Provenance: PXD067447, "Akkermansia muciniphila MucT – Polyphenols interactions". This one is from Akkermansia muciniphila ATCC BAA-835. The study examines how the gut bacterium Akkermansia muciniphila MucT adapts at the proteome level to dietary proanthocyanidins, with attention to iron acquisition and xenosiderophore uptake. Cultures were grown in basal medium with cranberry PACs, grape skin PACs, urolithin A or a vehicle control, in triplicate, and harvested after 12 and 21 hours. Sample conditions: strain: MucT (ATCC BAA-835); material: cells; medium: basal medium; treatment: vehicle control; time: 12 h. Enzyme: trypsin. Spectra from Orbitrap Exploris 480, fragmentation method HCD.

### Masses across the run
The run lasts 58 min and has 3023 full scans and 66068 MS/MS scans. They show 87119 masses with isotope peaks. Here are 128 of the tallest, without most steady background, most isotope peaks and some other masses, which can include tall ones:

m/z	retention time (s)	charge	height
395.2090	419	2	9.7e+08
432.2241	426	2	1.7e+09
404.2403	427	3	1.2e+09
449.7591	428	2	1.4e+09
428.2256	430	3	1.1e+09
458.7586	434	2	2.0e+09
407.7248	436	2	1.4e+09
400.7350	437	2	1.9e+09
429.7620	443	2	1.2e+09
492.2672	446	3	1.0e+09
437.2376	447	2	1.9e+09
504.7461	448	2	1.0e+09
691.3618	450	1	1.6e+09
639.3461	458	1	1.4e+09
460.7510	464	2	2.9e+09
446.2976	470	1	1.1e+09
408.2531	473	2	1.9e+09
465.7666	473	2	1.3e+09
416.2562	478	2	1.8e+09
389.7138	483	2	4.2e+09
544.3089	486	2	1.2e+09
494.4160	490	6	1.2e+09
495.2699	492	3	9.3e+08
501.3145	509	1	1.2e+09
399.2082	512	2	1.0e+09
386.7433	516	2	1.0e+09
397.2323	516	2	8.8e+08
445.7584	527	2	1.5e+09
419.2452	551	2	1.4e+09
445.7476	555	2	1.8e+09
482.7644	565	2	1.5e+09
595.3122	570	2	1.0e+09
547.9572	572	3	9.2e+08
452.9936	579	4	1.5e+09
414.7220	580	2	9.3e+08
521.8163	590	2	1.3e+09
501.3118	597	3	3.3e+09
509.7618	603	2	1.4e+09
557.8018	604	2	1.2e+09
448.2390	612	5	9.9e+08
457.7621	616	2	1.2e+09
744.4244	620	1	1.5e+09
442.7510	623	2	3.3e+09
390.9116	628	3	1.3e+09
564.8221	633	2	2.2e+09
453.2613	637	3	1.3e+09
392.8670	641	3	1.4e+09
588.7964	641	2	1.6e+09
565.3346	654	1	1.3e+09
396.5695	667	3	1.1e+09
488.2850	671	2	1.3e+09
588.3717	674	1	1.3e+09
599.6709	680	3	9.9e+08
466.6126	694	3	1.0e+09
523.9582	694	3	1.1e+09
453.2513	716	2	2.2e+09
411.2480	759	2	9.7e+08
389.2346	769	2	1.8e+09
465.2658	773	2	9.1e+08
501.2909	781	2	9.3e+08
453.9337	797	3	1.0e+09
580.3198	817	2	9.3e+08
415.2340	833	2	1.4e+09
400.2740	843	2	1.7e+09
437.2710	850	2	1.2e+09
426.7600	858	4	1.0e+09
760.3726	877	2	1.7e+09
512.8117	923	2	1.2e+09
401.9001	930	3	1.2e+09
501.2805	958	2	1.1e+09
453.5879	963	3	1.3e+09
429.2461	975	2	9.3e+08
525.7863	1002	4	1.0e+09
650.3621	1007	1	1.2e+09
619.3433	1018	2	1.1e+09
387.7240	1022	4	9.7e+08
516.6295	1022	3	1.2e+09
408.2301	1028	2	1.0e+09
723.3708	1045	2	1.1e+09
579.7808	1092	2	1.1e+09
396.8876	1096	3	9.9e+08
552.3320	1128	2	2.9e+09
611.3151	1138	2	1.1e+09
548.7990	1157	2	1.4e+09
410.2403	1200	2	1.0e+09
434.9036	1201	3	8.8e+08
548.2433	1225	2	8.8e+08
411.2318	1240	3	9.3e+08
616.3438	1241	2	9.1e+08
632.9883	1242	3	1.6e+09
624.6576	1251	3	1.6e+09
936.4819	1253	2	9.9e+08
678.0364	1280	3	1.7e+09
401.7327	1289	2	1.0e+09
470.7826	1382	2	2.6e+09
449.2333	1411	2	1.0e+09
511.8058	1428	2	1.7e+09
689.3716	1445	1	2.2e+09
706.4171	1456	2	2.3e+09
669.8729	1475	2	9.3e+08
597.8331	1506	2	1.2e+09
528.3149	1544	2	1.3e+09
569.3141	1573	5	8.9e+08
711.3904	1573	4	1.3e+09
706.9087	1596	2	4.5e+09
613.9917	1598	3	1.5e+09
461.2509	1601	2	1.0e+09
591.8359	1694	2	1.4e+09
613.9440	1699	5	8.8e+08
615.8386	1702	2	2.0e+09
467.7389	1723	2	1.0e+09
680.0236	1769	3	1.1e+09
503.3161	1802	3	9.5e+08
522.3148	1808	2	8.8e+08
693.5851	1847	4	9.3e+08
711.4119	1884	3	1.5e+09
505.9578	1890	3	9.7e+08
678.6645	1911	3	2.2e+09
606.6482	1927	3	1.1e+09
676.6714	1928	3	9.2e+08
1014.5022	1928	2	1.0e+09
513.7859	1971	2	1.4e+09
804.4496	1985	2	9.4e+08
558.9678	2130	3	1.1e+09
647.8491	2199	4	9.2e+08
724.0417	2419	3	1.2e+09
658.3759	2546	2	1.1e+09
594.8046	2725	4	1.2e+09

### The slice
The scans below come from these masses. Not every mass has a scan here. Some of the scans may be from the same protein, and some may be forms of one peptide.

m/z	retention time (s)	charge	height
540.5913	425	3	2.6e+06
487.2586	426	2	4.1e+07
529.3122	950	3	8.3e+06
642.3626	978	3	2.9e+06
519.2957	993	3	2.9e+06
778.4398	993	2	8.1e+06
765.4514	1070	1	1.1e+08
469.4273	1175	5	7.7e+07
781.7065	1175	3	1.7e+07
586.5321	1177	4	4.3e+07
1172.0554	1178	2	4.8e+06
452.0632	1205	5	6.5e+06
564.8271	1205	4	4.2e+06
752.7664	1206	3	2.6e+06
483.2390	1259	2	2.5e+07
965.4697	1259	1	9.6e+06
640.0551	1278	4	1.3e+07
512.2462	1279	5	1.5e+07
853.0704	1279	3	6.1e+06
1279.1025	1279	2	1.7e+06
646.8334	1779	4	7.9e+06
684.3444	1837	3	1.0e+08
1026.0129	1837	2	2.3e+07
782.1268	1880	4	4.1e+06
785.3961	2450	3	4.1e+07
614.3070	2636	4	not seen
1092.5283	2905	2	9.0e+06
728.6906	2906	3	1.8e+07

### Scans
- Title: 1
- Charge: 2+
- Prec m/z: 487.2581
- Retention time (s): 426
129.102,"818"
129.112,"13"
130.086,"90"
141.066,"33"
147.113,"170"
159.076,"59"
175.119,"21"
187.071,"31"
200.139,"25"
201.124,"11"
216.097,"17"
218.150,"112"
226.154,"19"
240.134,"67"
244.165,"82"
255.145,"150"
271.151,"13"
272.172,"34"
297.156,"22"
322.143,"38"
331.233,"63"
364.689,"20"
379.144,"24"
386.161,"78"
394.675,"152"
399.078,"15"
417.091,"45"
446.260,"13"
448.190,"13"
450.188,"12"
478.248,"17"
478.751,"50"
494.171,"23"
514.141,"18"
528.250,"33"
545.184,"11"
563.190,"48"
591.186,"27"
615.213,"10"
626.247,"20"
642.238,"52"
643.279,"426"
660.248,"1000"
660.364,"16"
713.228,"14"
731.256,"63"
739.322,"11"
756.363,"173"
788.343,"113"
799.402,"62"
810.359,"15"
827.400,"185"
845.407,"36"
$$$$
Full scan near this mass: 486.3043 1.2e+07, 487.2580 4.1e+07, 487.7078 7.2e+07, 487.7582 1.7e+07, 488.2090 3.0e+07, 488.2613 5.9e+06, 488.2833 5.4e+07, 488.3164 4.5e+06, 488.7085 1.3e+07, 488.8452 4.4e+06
ID: NRQEDIAK (high, 99%)
Source protein: Vitamin B12-dependent ribonucleotide reductase (Amuc_1970, B2UNR7)
Fragment assignments: 129.102: y1-H2O+; 129.112: imm R; 130.086: y1-NH3+; 147.113: y1+; 200.139: y2-H2O+; 201.124: y2-NH3+; 218.150: y2+; 271.151: b2+; 322.143: b5++; 331.233: y3+; 446.260: y4+; 478.248: precursor-H2O++; 528.250: b4+; 626.247: b5-NH3+; 643.279: b5+; 756.363: b6+; 799.402: a7+; 827.400: b7+

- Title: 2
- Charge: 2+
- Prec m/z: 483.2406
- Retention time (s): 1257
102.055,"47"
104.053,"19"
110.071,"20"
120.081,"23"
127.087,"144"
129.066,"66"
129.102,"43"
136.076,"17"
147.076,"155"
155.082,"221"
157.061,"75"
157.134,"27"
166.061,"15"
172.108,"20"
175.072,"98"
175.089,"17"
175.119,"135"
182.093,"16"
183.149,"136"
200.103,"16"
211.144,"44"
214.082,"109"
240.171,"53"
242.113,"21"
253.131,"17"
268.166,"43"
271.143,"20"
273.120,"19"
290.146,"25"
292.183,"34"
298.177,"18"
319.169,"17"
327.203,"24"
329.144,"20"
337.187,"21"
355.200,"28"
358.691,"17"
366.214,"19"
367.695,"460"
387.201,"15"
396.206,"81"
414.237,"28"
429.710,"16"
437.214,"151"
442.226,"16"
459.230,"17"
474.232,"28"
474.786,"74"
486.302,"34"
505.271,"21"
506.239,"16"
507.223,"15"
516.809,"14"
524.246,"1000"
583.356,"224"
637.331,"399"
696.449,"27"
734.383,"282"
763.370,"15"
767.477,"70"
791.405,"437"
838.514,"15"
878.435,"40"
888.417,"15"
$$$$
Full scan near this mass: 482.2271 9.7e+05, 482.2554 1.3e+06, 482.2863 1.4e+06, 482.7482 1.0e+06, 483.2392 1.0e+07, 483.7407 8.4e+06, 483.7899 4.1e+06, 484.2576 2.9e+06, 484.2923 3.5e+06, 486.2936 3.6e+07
ID: SSGPISFDR (high, 99%)
Source protein: Vitamin B12-dependent ribonucleotide reductase (Amuc_1970, B2UNR7)
Fragment assignments: 120.081: imm F; 127.087: int GP-CO; 147.076: a2+; 155.082: int GP; 157.061: b2-H2O+; 175.072: b2+; 175.119: y1+; 183.149: int PI-CO; 211.144: int PI; 214.082: b3-H2O+; 242.113: int SGP; 268.166: int GPI; 273.120: y2-NH3+; 290.146: y2+; 298.177: int PIS; 319.169: y5++; 329.144: b4+; 355.200: int SGPI; 358.691: y6-H2O++; 367.695: y6++; 387.201: y7-H2O++; 396.206: y7++; 414.237: a5+; 437.214: y3+; 442.226: b5+; 474.232: precursor-H2O++; 506.239: y4-H2O+; 507.223: y4-NH3+; 524.246: y4+; 637.331: y5+; 734.383: y6+; 791.405: y7+; 878.435: y8+
Looks chimeric with: QAALPPLTR [z=2] - 200.103: b2+; 271.143: b3+; 486.302: y4+; 583.356: y5+; 767.477: y7+; 838.514: y8+

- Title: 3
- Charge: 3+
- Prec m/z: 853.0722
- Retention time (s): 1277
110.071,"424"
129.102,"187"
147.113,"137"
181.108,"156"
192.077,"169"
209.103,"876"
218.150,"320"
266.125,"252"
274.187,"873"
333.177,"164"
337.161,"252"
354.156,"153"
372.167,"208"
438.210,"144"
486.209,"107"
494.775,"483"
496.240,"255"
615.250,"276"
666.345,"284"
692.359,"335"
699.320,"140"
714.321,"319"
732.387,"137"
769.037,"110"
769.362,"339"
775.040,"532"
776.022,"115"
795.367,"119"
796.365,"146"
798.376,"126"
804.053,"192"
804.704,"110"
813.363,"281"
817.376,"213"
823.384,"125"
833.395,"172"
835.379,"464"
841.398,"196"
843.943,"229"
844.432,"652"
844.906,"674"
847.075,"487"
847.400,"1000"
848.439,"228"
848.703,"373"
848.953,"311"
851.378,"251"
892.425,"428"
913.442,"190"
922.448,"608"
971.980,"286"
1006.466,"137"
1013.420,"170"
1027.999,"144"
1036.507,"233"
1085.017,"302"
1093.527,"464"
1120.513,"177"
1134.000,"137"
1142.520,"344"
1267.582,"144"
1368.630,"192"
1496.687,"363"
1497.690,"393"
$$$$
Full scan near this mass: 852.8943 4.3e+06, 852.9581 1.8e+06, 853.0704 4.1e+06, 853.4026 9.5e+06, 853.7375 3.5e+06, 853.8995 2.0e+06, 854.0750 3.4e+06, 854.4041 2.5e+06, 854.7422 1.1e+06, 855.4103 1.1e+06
ID: FSHNEVHPYDEVDWTRRDVR (fairly high, 90%)
Source protein: Vitamin B12-dependent ribonucleotide reductase (Amuc_1970, B2UNR7)
Fragment assignments: 110.071: imm H; 274.187: y2+; 354.156: b3-H2O+; 372.167: b3+; 486.209: b4+; 494.775: y7++; 615.250: b5+; 666.345: y10++; 714.321: b6+; 775.040: y18+++; 804.053: y19+++; 823.384: a7+; 844.906: y13-H2O++; 847.075: precursor-H2O+++; 847.400: precursor-NH3+++; 851.378: b7+; 913.442: y14-H2O++; 922.448: y14++; 971.980: y15++; 1027.999: y16-NH3++; 1036.507: y16++; 1093.527: y17++; 1134.000: b18-NH3++; 1142.520: b18++
Looks chimeric with: AHGATFNNPCPVYDAK [z=2] - 147.113: y1+; 209.103: b2+; 218.150: y2+; 266.125: b3+; 333.177: y3+; 337.161: b4+; 438.210: b5+; 496.240: y4+; 692.359: y6+; 699.320: b7+; 795.367: y7+; 813.363: b8+; 892.425: y8+; 1006.466: y9+; 1013.420: b10+; 1120.513: y10+; 1267.582: y11+; 1368.630: y12+; 1496.687: y14+

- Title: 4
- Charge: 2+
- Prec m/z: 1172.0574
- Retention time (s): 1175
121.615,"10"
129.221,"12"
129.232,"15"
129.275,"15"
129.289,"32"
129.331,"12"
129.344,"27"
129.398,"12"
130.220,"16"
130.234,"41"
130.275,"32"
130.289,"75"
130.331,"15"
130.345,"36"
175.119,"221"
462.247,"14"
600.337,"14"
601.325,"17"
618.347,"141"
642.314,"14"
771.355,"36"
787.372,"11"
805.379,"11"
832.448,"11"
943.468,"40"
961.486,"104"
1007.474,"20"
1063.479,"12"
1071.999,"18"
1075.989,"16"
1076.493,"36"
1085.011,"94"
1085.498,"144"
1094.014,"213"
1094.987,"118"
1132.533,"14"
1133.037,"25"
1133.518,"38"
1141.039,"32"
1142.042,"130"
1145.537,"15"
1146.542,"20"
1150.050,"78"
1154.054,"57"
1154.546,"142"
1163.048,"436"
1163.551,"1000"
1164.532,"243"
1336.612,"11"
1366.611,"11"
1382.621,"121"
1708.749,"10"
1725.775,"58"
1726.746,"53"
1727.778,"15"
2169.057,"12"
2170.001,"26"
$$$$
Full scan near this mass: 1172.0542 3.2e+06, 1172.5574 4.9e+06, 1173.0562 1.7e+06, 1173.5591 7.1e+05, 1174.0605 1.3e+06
ID: RFSHNEVHPYDEVDWTRR (high, 99%)
Source protein: Vitamin B12-dependent ribonucleotide reductase (Amuc_1970, B2UNR7)
Fragment assignments: 175.119: y1+; 600.337: y4-H2O+; 601.325: y4-NH3+; 618.347: y4+; 642.314: b5+; 771.355: b6+; 832.448: y6+; 943.468: y7-H2O+; 961.486: y7+; 1007.474: b8+; 1075.989: b17-H2O++; 1076.493: y8+; 1085.011: b17++; 1085.498: y17-NH3++; 1094.014: y17++; 1163.048: precursor-H2O++; 1163.551: precursor-NH3++; 1336.612: y10+; 1382.621: b11+; 1708.749: b14-NH3+; 1725.775: b14+; 2170.001: y17-NH3+

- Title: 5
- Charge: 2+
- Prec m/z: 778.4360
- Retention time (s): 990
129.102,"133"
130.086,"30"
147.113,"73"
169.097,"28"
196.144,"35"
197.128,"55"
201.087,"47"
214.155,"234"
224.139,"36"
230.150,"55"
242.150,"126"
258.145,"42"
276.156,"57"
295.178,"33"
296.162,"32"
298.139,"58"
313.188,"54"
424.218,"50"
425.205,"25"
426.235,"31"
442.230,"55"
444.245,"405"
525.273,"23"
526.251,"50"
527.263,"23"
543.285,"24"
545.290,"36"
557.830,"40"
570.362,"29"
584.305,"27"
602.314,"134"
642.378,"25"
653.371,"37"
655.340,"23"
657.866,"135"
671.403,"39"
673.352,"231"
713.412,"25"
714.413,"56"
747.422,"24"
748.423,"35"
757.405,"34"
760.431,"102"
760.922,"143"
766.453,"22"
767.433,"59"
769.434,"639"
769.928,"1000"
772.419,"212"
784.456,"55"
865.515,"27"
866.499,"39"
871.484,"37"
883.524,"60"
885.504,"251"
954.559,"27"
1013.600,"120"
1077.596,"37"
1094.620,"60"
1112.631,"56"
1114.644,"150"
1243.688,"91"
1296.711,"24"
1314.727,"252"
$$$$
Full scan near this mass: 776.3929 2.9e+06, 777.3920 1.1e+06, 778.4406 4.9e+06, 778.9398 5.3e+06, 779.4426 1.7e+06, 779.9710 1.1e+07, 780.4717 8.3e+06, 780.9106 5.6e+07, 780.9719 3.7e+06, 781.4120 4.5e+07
ID: QIAETKLVAGTPAEK (high, 99%)
Source protein: Vitamin B12-dependent ribonucleotide reductase (Amuc_1970, B2UNR7)
Fragment assignments: 129.102: y1-H2O+; 130.086: y1-NH3+; 147.113: y1+; 169.097: int PA; 201.087: int AE; 214.155: a2+; 224.139: b2-H2O+; 230.150: int TK; 242.150: b2+; 258.145: y2-H2O+; 276.156: y2+; 295.178: b3-H2O+; 296.162: b3-NH3+; 298.139: int PAE; 313.188: b3+; 424.218: b4-H2O+; 425.205: b4-NH3+; 426.235: y4-H2O+; 442.230: b4+; 444.245: y4+; 526.251: b5-NH3+; 545.290: y5+; 557.830: y11++; 584.305: y6-H2O+; 602.314: y6+; 655.340: y7-H2O+; 657.866: y13++; 673.352: y7+; 714.413: y14++; 766.453: b7-H2O+; 767.433: b7-NH3+; 769.434: precursor-H2O++; 769.928: precursor-NH3++; 772.419: y8+; 784.456: b7+; 865.515: b8-H2O+; 866.499: b8-NH3+; 883.524: b8+; 885.504: y9+; 954.559: b9+; 1013.600: y10+; 1094.620: b11-H2O+; 1112.631: b11+; 1114.644: y11+; 1243.688: y12+; 1296.711: y13-H2O+; 1314.727: y13+

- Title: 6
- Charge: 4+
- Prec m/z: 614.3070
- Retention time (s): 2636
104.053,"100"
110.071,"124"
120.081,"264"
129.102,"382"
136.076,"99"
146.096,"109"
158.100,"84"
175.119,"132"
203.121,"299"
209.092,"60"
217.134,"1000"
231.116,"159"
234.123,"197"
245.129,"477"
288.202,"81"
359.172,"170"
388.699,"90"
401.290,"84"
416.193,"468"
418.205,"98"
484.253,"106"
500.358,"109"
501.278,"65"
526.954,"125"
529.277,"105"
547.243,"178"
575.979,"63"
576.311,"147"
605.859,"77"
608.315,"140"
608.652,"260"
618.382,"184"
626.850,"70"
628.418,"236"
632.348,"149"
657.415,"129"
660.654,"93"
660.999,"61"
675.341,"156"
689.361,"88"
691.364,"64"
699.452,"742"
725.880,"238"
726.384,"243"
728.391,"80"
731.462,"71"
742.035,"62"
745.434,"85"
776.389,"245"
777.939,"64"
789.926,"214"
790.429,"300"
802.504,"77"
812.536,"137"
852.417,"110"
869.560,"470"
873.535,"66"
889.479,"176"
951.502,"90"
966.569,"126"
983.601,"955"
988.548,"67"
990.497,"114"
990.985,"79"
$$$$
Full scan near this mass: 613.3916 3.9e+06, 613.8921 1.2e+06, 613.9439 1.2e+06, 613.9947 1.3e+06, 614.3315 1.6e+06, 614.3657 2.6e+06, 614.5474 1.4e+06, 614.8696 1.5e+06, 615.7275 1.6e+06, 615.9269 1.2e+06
ID: MVLMFSDHPDIFEFINTKNR (fairly high, 90%)
Source protein: Vitamin B12-dependent ribonucleotide reductase (Amuc_1970, B2UNR7)
Fragment assignments: 104.053: imm M; 110.071: imm H; 120.081: imm F; 175.119: y1+; 203.121: a2+; 231.116: b2+; 501.278: y4-NH3+; 632.348: y5+; 660.654: y16+++; 742.035: y18+++; 745.434: y6+; 990.497: y16++
Looks chimeric with: NFKAEVYVLTKEEGGR [z=3] - 418.205: y4+; 675.341: y6+; 689.361: b6+; 776.389: y7+; 889.479: y8+; 988.548: y9+

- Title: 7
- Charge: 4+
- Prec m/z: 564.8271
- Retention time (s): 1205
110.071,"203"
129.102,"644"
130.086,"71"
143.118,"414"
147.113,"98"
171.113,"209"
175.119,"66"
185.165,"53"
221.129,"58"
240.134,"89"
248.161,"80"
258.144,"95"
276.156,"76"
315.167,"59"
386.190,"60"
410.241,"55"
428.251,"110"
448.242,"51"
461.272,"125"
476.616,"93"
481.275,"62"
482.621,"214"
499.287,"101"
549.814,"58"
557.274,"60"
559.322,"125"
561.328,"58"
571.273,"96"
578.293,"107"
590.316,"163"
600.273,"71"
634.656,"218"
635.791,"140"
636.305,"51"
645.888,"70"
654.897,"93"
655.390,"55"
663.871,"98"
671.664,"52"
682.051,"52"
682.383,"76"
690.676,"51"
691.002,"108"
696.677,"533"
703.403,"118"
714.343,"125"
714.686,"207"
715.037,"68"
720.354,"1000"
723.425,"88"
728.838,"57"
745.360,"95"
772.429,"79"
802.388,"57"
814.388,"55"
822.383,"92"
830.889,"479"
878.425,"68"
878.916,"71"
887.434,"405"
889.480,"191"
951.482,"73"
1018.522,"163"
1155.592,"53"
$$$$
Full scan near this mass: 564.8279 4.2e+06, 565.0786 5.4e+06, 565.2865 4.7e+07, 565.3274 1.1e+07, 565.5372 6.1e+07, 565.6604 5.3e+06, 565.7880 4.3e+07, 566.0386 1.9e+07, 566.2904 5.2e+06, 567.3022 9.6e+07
ID: VILREHNVHVELKQIAETK (fairly high, 90%)
Source protein: Vitamin B12-dependent ribonucleotide reductase (Amuc_1970, B2UNR7)
Fragment assignments: 110.071: imm H; 129.102: y1-H2O+; 130.086: y1-NH3+; 147.113: y1+; 185.165: a2+; 248.161: y2+; 448.242: y4+; 549.814: b9++; 561.328: y5+; 663.871: b11++; 682.051: y17+++; 682.383: y17+++ isotope
Looks chimeric with: VAGEKLGNGNYHEWIEGKEK [z=4] - 171.113: b2+; 276.156: y2+; 461.272: y4+; 590.316: y5+; 703.403: y6+; 889.480: y7+; 1018.522: y8+

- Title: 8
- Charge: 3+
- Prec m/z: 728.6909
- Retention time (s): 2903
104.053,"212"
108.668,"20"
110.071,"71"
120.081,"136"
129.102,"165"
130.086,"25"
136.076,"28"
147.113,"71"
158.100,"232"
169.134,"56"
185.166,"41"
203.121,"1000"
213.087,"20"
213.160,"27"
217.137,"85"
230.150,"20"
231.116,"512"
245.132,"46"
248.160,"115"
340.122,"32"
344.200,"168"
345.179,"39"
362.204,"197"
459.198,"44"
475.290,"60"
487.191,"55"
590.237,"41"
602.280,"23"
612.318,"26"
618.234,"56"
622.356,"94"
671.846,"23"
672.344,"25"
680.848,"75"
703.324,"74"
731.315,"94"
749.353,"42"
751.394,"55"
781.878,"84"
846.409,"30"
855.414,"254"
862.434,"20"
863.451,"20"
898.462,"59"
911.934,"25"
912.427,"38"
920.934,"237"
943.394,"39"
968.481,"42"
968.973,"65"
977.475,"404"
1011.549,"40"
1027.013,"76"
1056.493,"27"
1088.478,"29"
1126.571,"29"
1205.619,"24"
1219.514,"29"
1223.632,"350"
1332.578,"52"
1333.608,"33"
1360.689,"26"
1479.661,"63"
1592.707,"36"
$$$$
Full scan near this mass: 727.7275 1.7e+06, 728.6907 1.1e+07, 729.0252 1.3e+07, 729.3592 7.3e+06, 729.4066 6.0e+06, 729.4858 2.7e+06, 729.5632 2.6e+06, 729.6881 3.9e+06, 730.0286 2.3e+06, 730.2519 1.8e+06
Relative to scan 6, the neutral mass is about 270.15 Da lighter. Shared peaks include scan 6's b2+. Moved by the same mass, divided by the ion's charge: scan 6's y5+ to 362.204 (y3+ here), y6+ to 475.290 (y4+ here), y16++ to 855.414 (y14++ here).
ID: MVLMFSDHPDIFEFINTK (high, 99%)
Source protein: Vitamin B12-dependent ribonucleotide reductase (Amuc_1970, B2UNR7)
Fragment assignments: 104.053: imm M; 110.071: imm H; 120.081: imm F; 129.102: y1-H2O+; 130.086: y1-NH3+; 147.113: y1+; 185.166: int VL-CO; 203.121: a2+; 213.087: int PD; 213.160: int VL; 217.137: int LM-CO; 230.150: y2-H2O+; 231.116: b2+; 245.132: int LM; 248.160: y2+; 344.200: b3+; 345.179: y3-NH3+; 362.204: y3+; 475.290: y4+; 487.191: int FSDH; 602.280: int PDIFE; 612.318: y10++; 622.356: y5+; 671.846: y11-H2O++; 672.344: y11-H2O++ isotope; 680.848: y11++; 749.353: int PDIFEF; 751.394: y6+; 781.878: y13++; 846.409: y14-H2O++; 855.414: y14++; 898.462: y7+; 911.934: b15++; 912.427: y15-NH3++; 920.934: y15++; 977.475: y16++; 1011.549: y8+; 1027.013: y17++; 1126.571: y9+; 1205.619: y10-H2O+; 1223.632: y10+; 1360.689: y11+

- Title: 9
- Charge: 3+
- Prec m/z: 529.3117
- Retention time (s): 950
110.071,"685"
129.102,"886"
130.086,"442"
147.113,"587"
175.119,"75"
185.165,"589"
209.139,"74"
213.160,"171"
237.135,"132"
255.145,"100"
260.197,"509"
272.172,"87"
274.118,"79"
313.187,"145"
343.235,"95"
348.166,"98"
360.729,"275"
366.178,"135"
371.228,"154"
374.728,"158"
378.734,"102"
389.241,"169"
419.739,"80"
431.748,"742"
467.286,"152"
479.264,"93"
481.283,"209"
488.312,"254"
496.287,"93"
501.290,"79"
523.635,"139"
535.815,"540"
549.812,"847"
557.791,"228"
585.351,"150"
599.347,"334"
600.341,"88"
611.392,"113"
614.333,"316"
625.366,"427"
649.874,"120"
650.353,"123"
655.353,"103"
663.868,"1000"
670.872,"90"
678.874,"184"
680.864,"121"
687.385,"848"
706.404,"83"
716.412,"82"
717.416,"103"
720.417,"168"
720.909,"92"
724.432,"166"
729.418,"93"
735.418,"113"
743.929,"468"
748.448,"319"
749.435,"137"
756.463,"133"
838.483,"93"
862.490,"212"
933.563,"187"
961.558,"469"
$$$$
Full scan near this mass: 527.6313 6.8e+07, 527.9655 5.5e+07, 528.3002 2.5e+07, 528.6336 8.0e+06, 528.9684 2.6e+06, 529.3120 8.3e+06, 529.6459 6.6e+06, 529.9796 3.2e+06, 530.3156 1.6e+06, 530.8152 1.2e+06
Relative to scan 7, this peptide measures about 670.37 Da lighter. The peaks in common include scan 7's b9++, b11++ and y1+.
ID: VILREHNVHVELK (high, 99%)
Source protein: Vitamin B12-dependent ribonucleotide reductase (Amuc_1970, B2UNR7)
Fragment assignments: 110.071: imm H; 129.102: y1-H2O+; 130.086: y1-NH3+; 147.113: y1+; 185.165: a2+; 209.139: int VH-CO; 213.160: b2+; 237.135: int VH; 260.197: y2+; 313.187: y5++; 348.166: int HVE-H2O; 366.178: int HVE; 371.228: y3-H2O+; 374.728: b6++; 389.241: y3+; 419.739: y7++; 431.748: b7++; 479.264: y8-H2O++; 481.283: b8++; 488.312: y4+; 496.287: y12+++; 523.635: precursor-NH3+++; 549.812: b9++; 599.347: b10++; 611.392: b5+; 625.366: y5+; 655.353: b11-NH3++; 663.868: b11++; 678.874: y11-NH3++; 687.385: y11++; 720.417: b12++; 724.432: y6+; 735.418: y12-NH3++; 743.929: y12++; 748.448: b6+; 838.483: y7+; 862.490: b7+; 933.563: a8+; 961.558: b8+

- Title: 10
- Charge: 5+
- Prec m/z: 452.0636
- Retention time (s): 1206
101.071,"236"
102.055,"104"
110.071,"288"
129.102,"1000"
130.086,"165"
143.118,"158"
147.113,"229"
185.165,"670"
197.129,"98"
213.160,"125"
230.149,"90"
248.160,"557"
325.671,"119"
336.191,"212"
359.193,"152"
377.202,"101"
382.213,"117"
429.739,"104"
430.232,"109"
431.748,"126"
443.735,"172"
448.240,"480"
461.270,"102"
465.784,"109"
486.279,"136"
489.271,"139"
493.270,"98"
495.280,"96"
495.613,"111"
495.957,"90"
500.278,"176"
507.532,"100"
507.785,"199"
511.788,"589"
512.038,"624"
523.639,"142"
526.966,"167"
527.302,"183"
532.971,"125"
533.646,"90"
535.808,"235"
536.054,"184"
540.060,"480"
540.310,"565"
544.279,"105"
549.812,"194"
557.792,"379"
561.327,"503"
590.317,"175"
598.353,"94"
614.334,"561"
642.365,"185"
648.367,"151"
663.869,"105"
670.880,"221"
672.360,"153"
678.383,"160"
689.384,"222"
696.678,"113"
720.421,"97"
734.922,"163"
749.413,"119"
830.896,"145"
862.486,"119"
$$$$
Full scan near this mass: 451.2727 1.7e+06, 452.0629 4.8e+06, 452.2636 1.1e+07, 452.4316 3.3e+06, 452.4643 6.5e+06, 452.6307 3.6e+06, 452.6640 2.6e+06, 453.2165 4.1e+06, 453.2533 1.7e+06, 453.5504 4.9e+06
Same neutral mass as scan 7, in a different charge state and at about the same time. Recurring here: that scan's b9++, b11++, y1+, y2+, y4+ and y5+.
ID: VILREHNVHVELKQIAETK (high, 99%)
Source protein: Vitamin B12-dependent ribonucleotide reductase (Amuc_1970, B2UNR7)
Fragment assignments: 101.071: imm Q; 102.055: imm E; 110.071: imm H; 129.102: y1-H2O+; 130.086: y1-NH3+; 147.113: y1+; 185.165: a2+; 213.160: b2+; 230.149: y2-H2O+; 248.160: y2+; 336.191: y6-H2O++; 359.193: y3-H2O+; 377.202: y3+; 430.232: y4-H2O+; 431.748: b7++; 448.240: y4+; 465.784: y8++; 549.812: b9++; 561.327: y5+; 648.367: y11++; 663.869: b11++; 672.360: y6-NH3+; 689.384: y6+; 862.486: b7+

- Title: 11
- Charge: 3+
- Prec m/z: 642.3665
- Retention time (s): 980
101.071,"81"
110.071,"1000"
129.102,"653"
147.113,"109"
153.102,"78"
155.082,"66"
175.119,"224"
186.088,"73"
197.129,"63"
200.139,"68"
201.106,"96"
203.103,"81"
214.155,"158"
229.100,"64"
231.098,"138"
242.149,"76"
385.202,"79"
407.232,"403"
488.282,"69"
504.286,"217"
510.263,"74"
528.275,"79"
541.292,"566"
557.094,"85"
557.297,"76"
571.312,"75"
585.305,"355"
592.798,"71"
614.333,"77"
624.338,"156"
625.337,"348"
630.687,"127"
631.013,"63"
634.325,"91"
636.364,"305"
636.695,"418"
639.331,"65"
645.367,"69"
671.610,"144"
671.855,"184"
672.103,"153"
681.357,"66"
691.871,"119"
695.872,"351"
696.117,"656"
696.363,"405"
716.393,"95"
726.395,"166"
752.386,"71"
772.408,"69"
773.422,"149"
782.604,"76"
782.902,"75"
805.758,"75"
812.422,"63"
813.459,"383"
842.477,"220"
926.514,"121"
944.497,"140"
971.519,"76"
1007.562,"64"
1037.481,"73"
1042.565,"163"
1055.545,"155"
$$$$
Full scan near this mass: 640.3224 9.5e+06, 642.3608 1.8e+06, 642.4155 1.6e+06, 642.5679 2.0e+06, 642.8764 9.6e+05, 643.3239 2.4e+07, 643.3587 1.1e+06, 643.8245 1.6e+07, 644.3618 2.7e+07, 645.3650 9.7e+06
Relative to scan 5, this peptide measures about 369.22 Da heavier. Recurring here: that scan's b2+. Shifted by that mass, divided by the ion's charge: that scan's y2+ to 645.367 (y6+ here), y4+ to 813.459 (y8+ here), y6+ to 971.519 (y10+ here), y7+ to 1042.565 (y11+ here), y13++ to 842.477 (y17++ here).
ID: QIAETKLVAGTPAEKAAAR (fairly high, 90%)
Source protein: Vitamin B12-dependent ribonucleotide reductase (Amuc_1970, B2UNR7)
Fragment assignments: 101.071: a1+; 175.119: y1+; 214.155: a2+; 242.149: b2+; 407.232: y8++; 571.312: y12++; 636.364: precursor-H2O+++; 636.695: precursor-NH3+++; 645.367: y6+; 716.393: y7+; 813.459: y8+; 842.477: y17++; 971.519: y10+; 1042.565: y11+

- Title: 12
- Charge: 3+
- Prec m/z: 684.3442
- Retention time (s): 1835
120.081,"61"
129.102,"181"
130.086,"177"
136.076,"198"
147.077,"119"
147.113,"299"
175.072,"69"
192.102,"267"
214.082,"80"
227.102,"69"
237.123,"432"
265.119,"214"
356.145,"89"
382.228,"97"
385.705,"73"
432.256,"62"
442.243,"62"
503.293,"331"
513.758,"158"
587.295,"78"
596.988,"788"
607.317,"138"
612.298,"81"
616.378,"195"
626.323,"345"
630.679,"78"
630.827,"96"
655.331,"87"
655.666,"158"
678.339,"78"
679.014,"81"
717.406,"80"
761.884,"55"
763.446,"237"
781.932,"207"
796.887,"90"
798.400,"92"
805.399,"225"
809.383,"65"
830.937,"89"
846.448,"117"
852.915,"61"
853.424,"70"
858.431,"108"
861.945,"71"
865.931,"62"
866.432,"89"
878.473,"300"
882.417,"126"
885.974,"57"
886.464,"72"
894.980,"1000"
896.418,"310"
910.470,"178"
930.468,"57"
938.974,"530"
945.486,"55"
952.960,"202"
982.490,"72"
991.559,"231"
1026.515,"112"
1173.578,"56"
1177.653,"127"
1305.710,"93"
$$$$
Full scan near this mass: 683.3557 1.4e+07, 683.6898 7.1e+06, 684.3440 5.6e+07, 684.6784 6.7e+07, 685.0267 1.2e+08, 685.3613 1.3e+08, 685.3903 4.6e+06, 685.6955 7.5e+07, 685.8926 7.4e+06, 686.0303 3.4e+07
Relative to scan 2, the neutral mass is about 1085.54 Da heavier. Shared peaks include scan 2's b2+. Shifted by that mass, divided by the ion's charge: that scan's y5++ to 861.945 (y15++ here), y6++ to 910.470 (y16++ here), y7++ to 938.974 (y17++ here).
ID: SSGPISFDRGWDRMAGAIK (high, 99%)
Source protein: Vitamin B12-dependent ribonucleotide reductase (Amuc_1970, B2UNR7)
Fragment assignments: 120.081: imm F; 129.102: y1-H2O+; 130.086: y1-NH3+; 147.077: a2+; 147.113: y1+; 175.072: b2+; 214.082: b3-H2O+; 607.317: y16+++; 626.323: y17+++; 630.827: y11++; 655.331: y18+++; 655.666: y18+++ isotope; 678.339: precursor-H2O+++; 761.884: y13++; 796.887: y14-NH3++; 805.399: y14++; 853.424: y15-NH3++; 861.945: y15++; 896.418: b17++; 910.470: y16++; 930.468: y17-NH3++; 938.974: y17++; 952.960: b18++; 982.490: y18++

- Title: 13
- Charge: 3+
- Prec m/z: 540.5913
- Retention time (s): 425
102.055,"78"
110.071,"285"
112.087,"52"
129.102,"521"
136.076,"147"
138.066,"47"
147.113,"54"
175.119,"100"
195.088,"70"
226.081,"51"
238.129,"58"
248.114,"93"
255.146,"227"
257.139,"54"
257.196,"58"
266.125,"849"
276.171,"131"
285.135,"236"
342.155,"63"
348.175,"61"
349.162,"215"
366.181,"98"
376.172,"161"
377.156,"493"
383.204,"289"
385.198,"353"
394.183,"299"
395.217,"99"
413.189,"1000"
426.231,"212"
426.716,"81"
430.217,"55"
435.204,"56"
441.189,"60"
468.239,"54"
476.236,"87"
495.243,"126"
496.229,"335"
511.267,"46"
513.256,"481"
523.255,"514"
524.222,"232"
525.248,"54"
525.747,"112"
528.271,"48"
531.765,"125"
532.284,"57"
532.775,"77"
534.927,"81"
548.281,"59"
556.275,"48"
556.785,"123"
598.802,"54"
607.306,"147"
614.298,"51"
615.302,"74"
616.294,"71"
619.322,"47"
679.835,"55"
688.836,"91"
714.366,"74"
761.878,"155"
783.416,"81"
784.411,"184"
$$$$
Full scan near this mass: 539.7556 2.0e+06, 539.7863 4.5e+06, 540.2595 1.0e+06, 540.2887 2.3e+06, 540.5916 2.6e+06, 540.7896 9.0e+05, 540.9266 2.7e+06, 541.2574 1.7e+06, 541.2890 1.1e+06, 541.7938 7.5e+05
ID: ENYTGHGNKAYHTK (fairly high, 90%)
Source protein: Vitamin B12-dependent ribonucleotide reductase (Amuc_1970, B2UNR7)
Fragment assignments: 102.055: a1+; 110.071: imm H; 129.102: y1-H2O+; 136.076: imm Y; 147.113: y1+; 226.081: b2-H2O+; 528.271: y9++; 548.281: y4+; 556.785: y10++; 598.802: y11-NH3++; 607.306: y11++; 619.322: y5+; 679.835: y12-H2O++; 688.836: y12++

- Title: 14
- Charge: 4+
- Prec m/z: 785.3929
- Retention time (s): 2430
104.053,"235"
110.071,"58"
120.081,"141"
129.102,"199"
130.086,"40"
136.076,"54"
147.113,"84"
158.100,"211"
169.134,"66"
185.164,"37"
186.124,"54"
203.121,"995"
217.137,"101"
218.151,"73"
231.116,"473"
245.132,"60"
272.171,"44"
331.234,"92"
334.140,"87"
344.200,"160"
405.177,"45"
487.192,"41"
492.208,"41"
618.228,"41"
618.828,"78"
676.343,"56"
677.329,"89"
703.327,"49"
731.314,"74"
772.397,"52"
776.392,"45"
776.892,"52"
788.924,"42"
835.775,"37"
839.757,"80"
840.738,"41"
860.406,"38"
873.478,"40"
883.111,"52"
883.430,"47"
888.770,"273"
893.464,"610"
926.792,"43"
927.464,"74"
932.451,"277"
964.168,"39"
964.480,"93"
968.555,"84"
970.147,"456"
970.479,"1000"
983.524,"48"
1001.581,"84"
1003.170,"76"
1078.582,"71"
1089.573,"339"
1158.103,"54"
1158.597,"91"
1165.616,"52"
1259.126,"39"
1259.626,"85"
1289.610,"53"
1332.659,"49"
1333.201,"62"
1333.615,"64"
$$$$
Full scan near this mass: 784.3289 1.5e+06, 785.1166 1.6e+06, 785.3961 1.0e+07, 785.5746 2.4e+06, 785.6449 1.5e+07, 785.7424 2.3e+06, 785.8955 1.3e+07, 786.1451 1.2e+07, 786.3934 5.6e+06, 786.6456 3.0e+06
Compared with scan 6, this peptide measures about 684.34 Da heavier. The peaks in common include that scan's b2+. Shifted by that mass, divided by the ion's charge: that scan's y16++ to 1332.659 (y22++ here), y16+++ to 888.770 (y22+++ here), y18+++ to 970.147 (y24+++ here).
ID: MVLMFSDHPDIFEFINTKNRQEDIAK (fairly high, 90%)
Source protein: Vitamin B12-dependent ribonucleotide reductase (Amuc_1970, B2UNR7)
Fragment assignments: 104.053: imm M; 110.071: imm H; 120.081: imm F; 129.102: y1-H2O+; 130.086: y1-NH3+; 147.113: y1+; 203.121: a2+; 217.137: int LM-CO; 218.151: y2+; 231.116: b2+; 245.132: int LM; 331.234: y3+; 344.200: b3+; 487.192: int FSDH; 772.397: y19+++; 788.924: y13++; 839.757: y21+++; 888.770: y22+++; 932.451: y23+++; 970.147: y24+++; 970.479: y24+++ isotope; 983.524: y16++; 1003.170: y25+++; 1089.573: y18++; 1158.103: y19++; 1158.597: y19++ isotope; 1259.126: y21++; 1259.626: y21++ isotope; 1332.659: y22++

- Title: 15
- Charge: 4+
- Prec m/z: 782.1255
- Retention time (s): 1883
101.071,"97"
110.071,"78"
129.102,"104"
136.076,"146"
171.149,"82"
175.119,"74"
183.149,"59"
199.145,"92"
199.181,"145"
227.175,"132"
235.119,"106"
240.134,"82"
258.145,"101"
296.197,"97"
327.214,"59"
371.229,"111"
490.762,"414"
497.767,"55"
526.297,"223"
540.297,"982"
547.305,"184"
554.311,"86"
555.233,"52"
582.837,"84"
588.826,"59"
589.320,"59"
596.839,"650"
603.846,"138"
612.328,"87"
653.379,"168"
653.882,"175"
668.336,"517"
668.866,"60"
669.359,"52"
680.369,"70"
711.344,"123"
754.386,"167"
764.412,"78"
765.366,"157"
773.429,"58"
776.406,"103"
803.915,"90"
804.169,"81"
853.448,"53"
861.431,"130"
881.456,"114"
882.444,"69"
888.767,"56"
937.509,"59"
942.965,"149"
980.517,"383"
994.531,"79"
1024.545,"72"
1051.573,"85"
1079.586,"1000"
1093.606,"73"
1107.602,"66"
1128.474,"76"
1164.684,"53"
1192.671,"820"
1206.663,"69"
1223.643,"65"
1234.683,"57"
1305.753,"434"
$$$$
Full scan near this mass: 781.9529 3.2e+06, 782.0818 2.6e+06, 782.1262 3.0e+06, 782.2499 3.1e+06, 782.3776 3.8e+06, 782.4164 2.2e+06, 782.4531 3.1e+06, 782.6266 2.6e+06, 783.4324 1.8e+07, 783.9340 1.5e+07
ID: NSFDPHMDALLYGETLSHQNANHSVSLK (low, 60%)
Source protein: Vitamin B12-dependent ribonucleotide reductase (Amuc_1970, B2UNR7), if the peptide is right
Fragment assignments: 101.071: imm Q; 110.071: imm H; 129.102: y1-H2O+; 136.076: imm Y; 861.431: y16++; 942.965: y17++; 1128.474: b10+

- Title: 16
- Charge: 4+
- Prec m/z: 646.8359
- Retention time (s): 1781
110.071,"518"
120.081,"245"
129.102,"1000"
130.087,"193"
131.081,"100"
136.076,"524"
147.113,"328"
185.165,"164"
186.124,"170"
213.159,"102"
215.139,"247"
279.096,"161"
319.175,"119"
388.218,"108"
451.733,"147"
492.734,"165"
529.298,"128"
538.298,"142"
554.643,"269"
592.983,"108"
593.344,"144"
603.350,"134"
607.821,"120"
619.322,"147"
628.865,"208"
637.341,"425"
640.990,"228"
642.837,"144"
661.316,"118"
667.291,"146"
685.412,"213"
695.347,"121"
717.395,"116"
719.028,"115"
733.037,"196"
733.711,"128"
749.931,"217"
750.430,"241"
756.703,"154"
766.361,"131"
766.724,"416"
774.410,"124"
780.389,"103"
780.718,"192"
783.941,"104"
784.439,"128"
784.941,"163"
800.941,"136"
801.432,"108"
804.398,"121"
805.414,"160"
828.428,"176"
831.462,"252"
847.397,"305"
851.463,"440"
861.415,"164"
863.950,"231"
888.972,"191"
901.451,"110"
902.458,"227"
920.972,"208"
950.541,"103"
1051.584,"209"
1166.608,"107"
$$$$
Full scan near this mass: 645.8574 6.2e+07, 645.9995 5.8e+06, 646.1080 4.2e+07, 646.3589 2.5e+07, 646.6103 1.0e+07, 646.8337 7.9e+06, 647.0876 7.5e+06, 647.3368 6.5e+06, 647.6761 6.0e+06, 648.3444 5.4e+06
ID: TGKTIYERLGLEAPAHWDDNAVK (high, 99%)
Source protein: Vitamin B12-dependent ribonucleotide reductase (Amuc_1970, B2UNR7)
Fragment assignments: 110.071: imm H; 129.102: y1-H2O+; 130.087: y1-NH3+; 131.081: a2+; 136.076: imm Y; 147.113: y1+; 388.218: b4+; 492.734: y8++; 640.990: y17+++; 661.316: y6+; 695.347: y18+++; 733.037: y19+++; 756.703: b20+++; 766.724: y20+++; 780.389: b21+++; 780.718: b21+++ isotope; 800.941: b15++; 828.428: y22+++; 847.397: y7+

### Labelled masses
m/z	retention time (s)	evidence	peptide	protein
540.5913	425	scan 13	ENYTGHGNKAYHTK	Vitamin B12-dependent ribonucleotide reductase (B2UNR7)
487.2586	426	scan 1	NRQEDIAK	Vitamin B12-dependent ribonucleotide reductase (B2UNR7)
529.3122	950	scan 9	VILREHNVHVELK	Vitamin B12-dependent ribonucleotide reductase (B2UNR7)
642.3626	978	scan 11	QIAETKLVAGTPAEKAAAR	Vitamin B12-dependent ribonucleotide reductase (B2UNR7)
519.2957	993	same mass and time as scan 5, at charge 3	QIAETKLVAGTPAEK	Vitamin B12-dependent ribonucleotide reductase (B2UNR7)
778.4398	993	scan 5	QIAETKLVAGTPAEK	Vitamin B12-dependent ribonucleotide reductase (B2UNR7)
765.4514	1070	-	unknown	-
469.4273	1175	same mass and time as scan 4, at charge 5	RFSHNEVHPYDEVDWTRR	Vitamin B12-dependent ribonucleotide reductase (B2UNR7)
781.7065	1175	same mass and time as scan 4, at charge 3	RFSHNEVHPYDEVDWTRR	Vitamin B12-dependent ribonucleotide reductase (B2UNR7)
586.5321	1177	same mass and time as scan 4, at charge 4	RFSHNEVHPYDEVDWTRR	Vitamin B12-dependent ribonucleotide reductase (B2UNR7)
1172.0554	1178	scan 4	RFSHNEVHPYDEVDWTRR	Vitamin B12-dependent ribonucleotide reductase (B2UNR7)
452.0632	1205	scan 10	VILREHNVHVELKQIAETK	Vitamin B12-dependent ribonucleotide reductase (B2UNR7)
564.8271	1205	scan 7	VILREHNVHVELKQIAETK	Vitamin B12-dependent ribonucleotide reductase (B2UNR7)
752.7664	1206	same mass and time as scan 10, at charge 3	VILREHNVHVELKQIAETK	Vitamin B12-dependent ribonucleotide reductase (B2UNR7)
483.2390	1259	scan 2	SSGPISFDR	Vitamin B12-dependent ribonucleotide reductase (B2UNR7)
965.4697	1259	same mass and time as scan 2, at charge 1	SSGPISFDR	Vitamin B12-dependent ribonucleotide reductase (B2UNR7)
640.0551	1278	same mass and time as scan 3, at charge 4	FSHNEVHPYDEVDWTRRDVR	Vitamin B12-dependent ribonucleotide reductase (B2UNR7)
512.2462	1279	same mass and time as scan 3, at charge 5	FSHNEVHPYDEVDWTRRDVR	Vitamin B12-dependent ribonucleotide reductase (B2UNR7)
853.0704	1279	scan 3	FSHNEVHPYDEVDWTRRDVR	Vitamin B12-dependent ribonucleotide reductase (B2UNR7)
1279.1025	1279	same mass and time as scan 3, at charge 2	FSHNEVHPYDEVDWTRRDVR	Vitamin B12-dependent ribonucleotide reductase (B2UNR7)
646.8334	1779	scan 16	TGKTIYERLGLEAPAHWDDNAVK	Vitamin B12-dependent ribonucleotide reductase (B2UNR7)
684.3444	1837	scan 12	SSGPISFDRGWDRMAGAIK	Vitamin B12-dependent ribonucleotide reductase (B2UNR7)
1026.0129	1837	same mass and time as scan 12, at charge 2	SSGPISFDRGWDRMAGAIK	Vitamin B12-dependent ribonucleotide reductase (B2UNR7)
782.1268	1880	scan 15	NSFDPHMDALLYGETLSHQNANHSVSLK (uncertain)	Vitamin B12-dependent ribonucleotide reductase (B2UNR7), if the peptide is right
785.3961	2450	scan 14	MVLMFSDHPDIFEFINTKNRQEDIAK	Vitamin B12-dependent ribonucleotide reductase (B2UNR7)
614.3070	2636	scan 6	MVLMFSDHPDIFEFINTKNR	Vitamin B12-dependent ribonucleotide reductase (B2UNR7)
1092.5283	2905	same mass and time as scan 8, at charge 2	MVLMFSDHPDIFEFINTK	Vitamin B12-dependent ribonucleotide reductase (B2UNR7)
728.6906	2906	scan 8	MVLMFSDHPDIFEFINTK	Vitamin B12-dependent ribonucleotide reductase (B2UNR7)

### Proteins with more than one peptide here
- Scans 1, 2, 3, 4, 5, 6, 7, 8, 9, 10, 11, 12, 13, 14 and 16: 14 peptides of Vitamin B12-dependent ribonucleotide reductase (Amuc_1970, B2UNR7). These scans cover residues 35-55, 61-83, 172-185, 257-275 and 286-343 of its 1180 residues. Scan 15 may belong here too.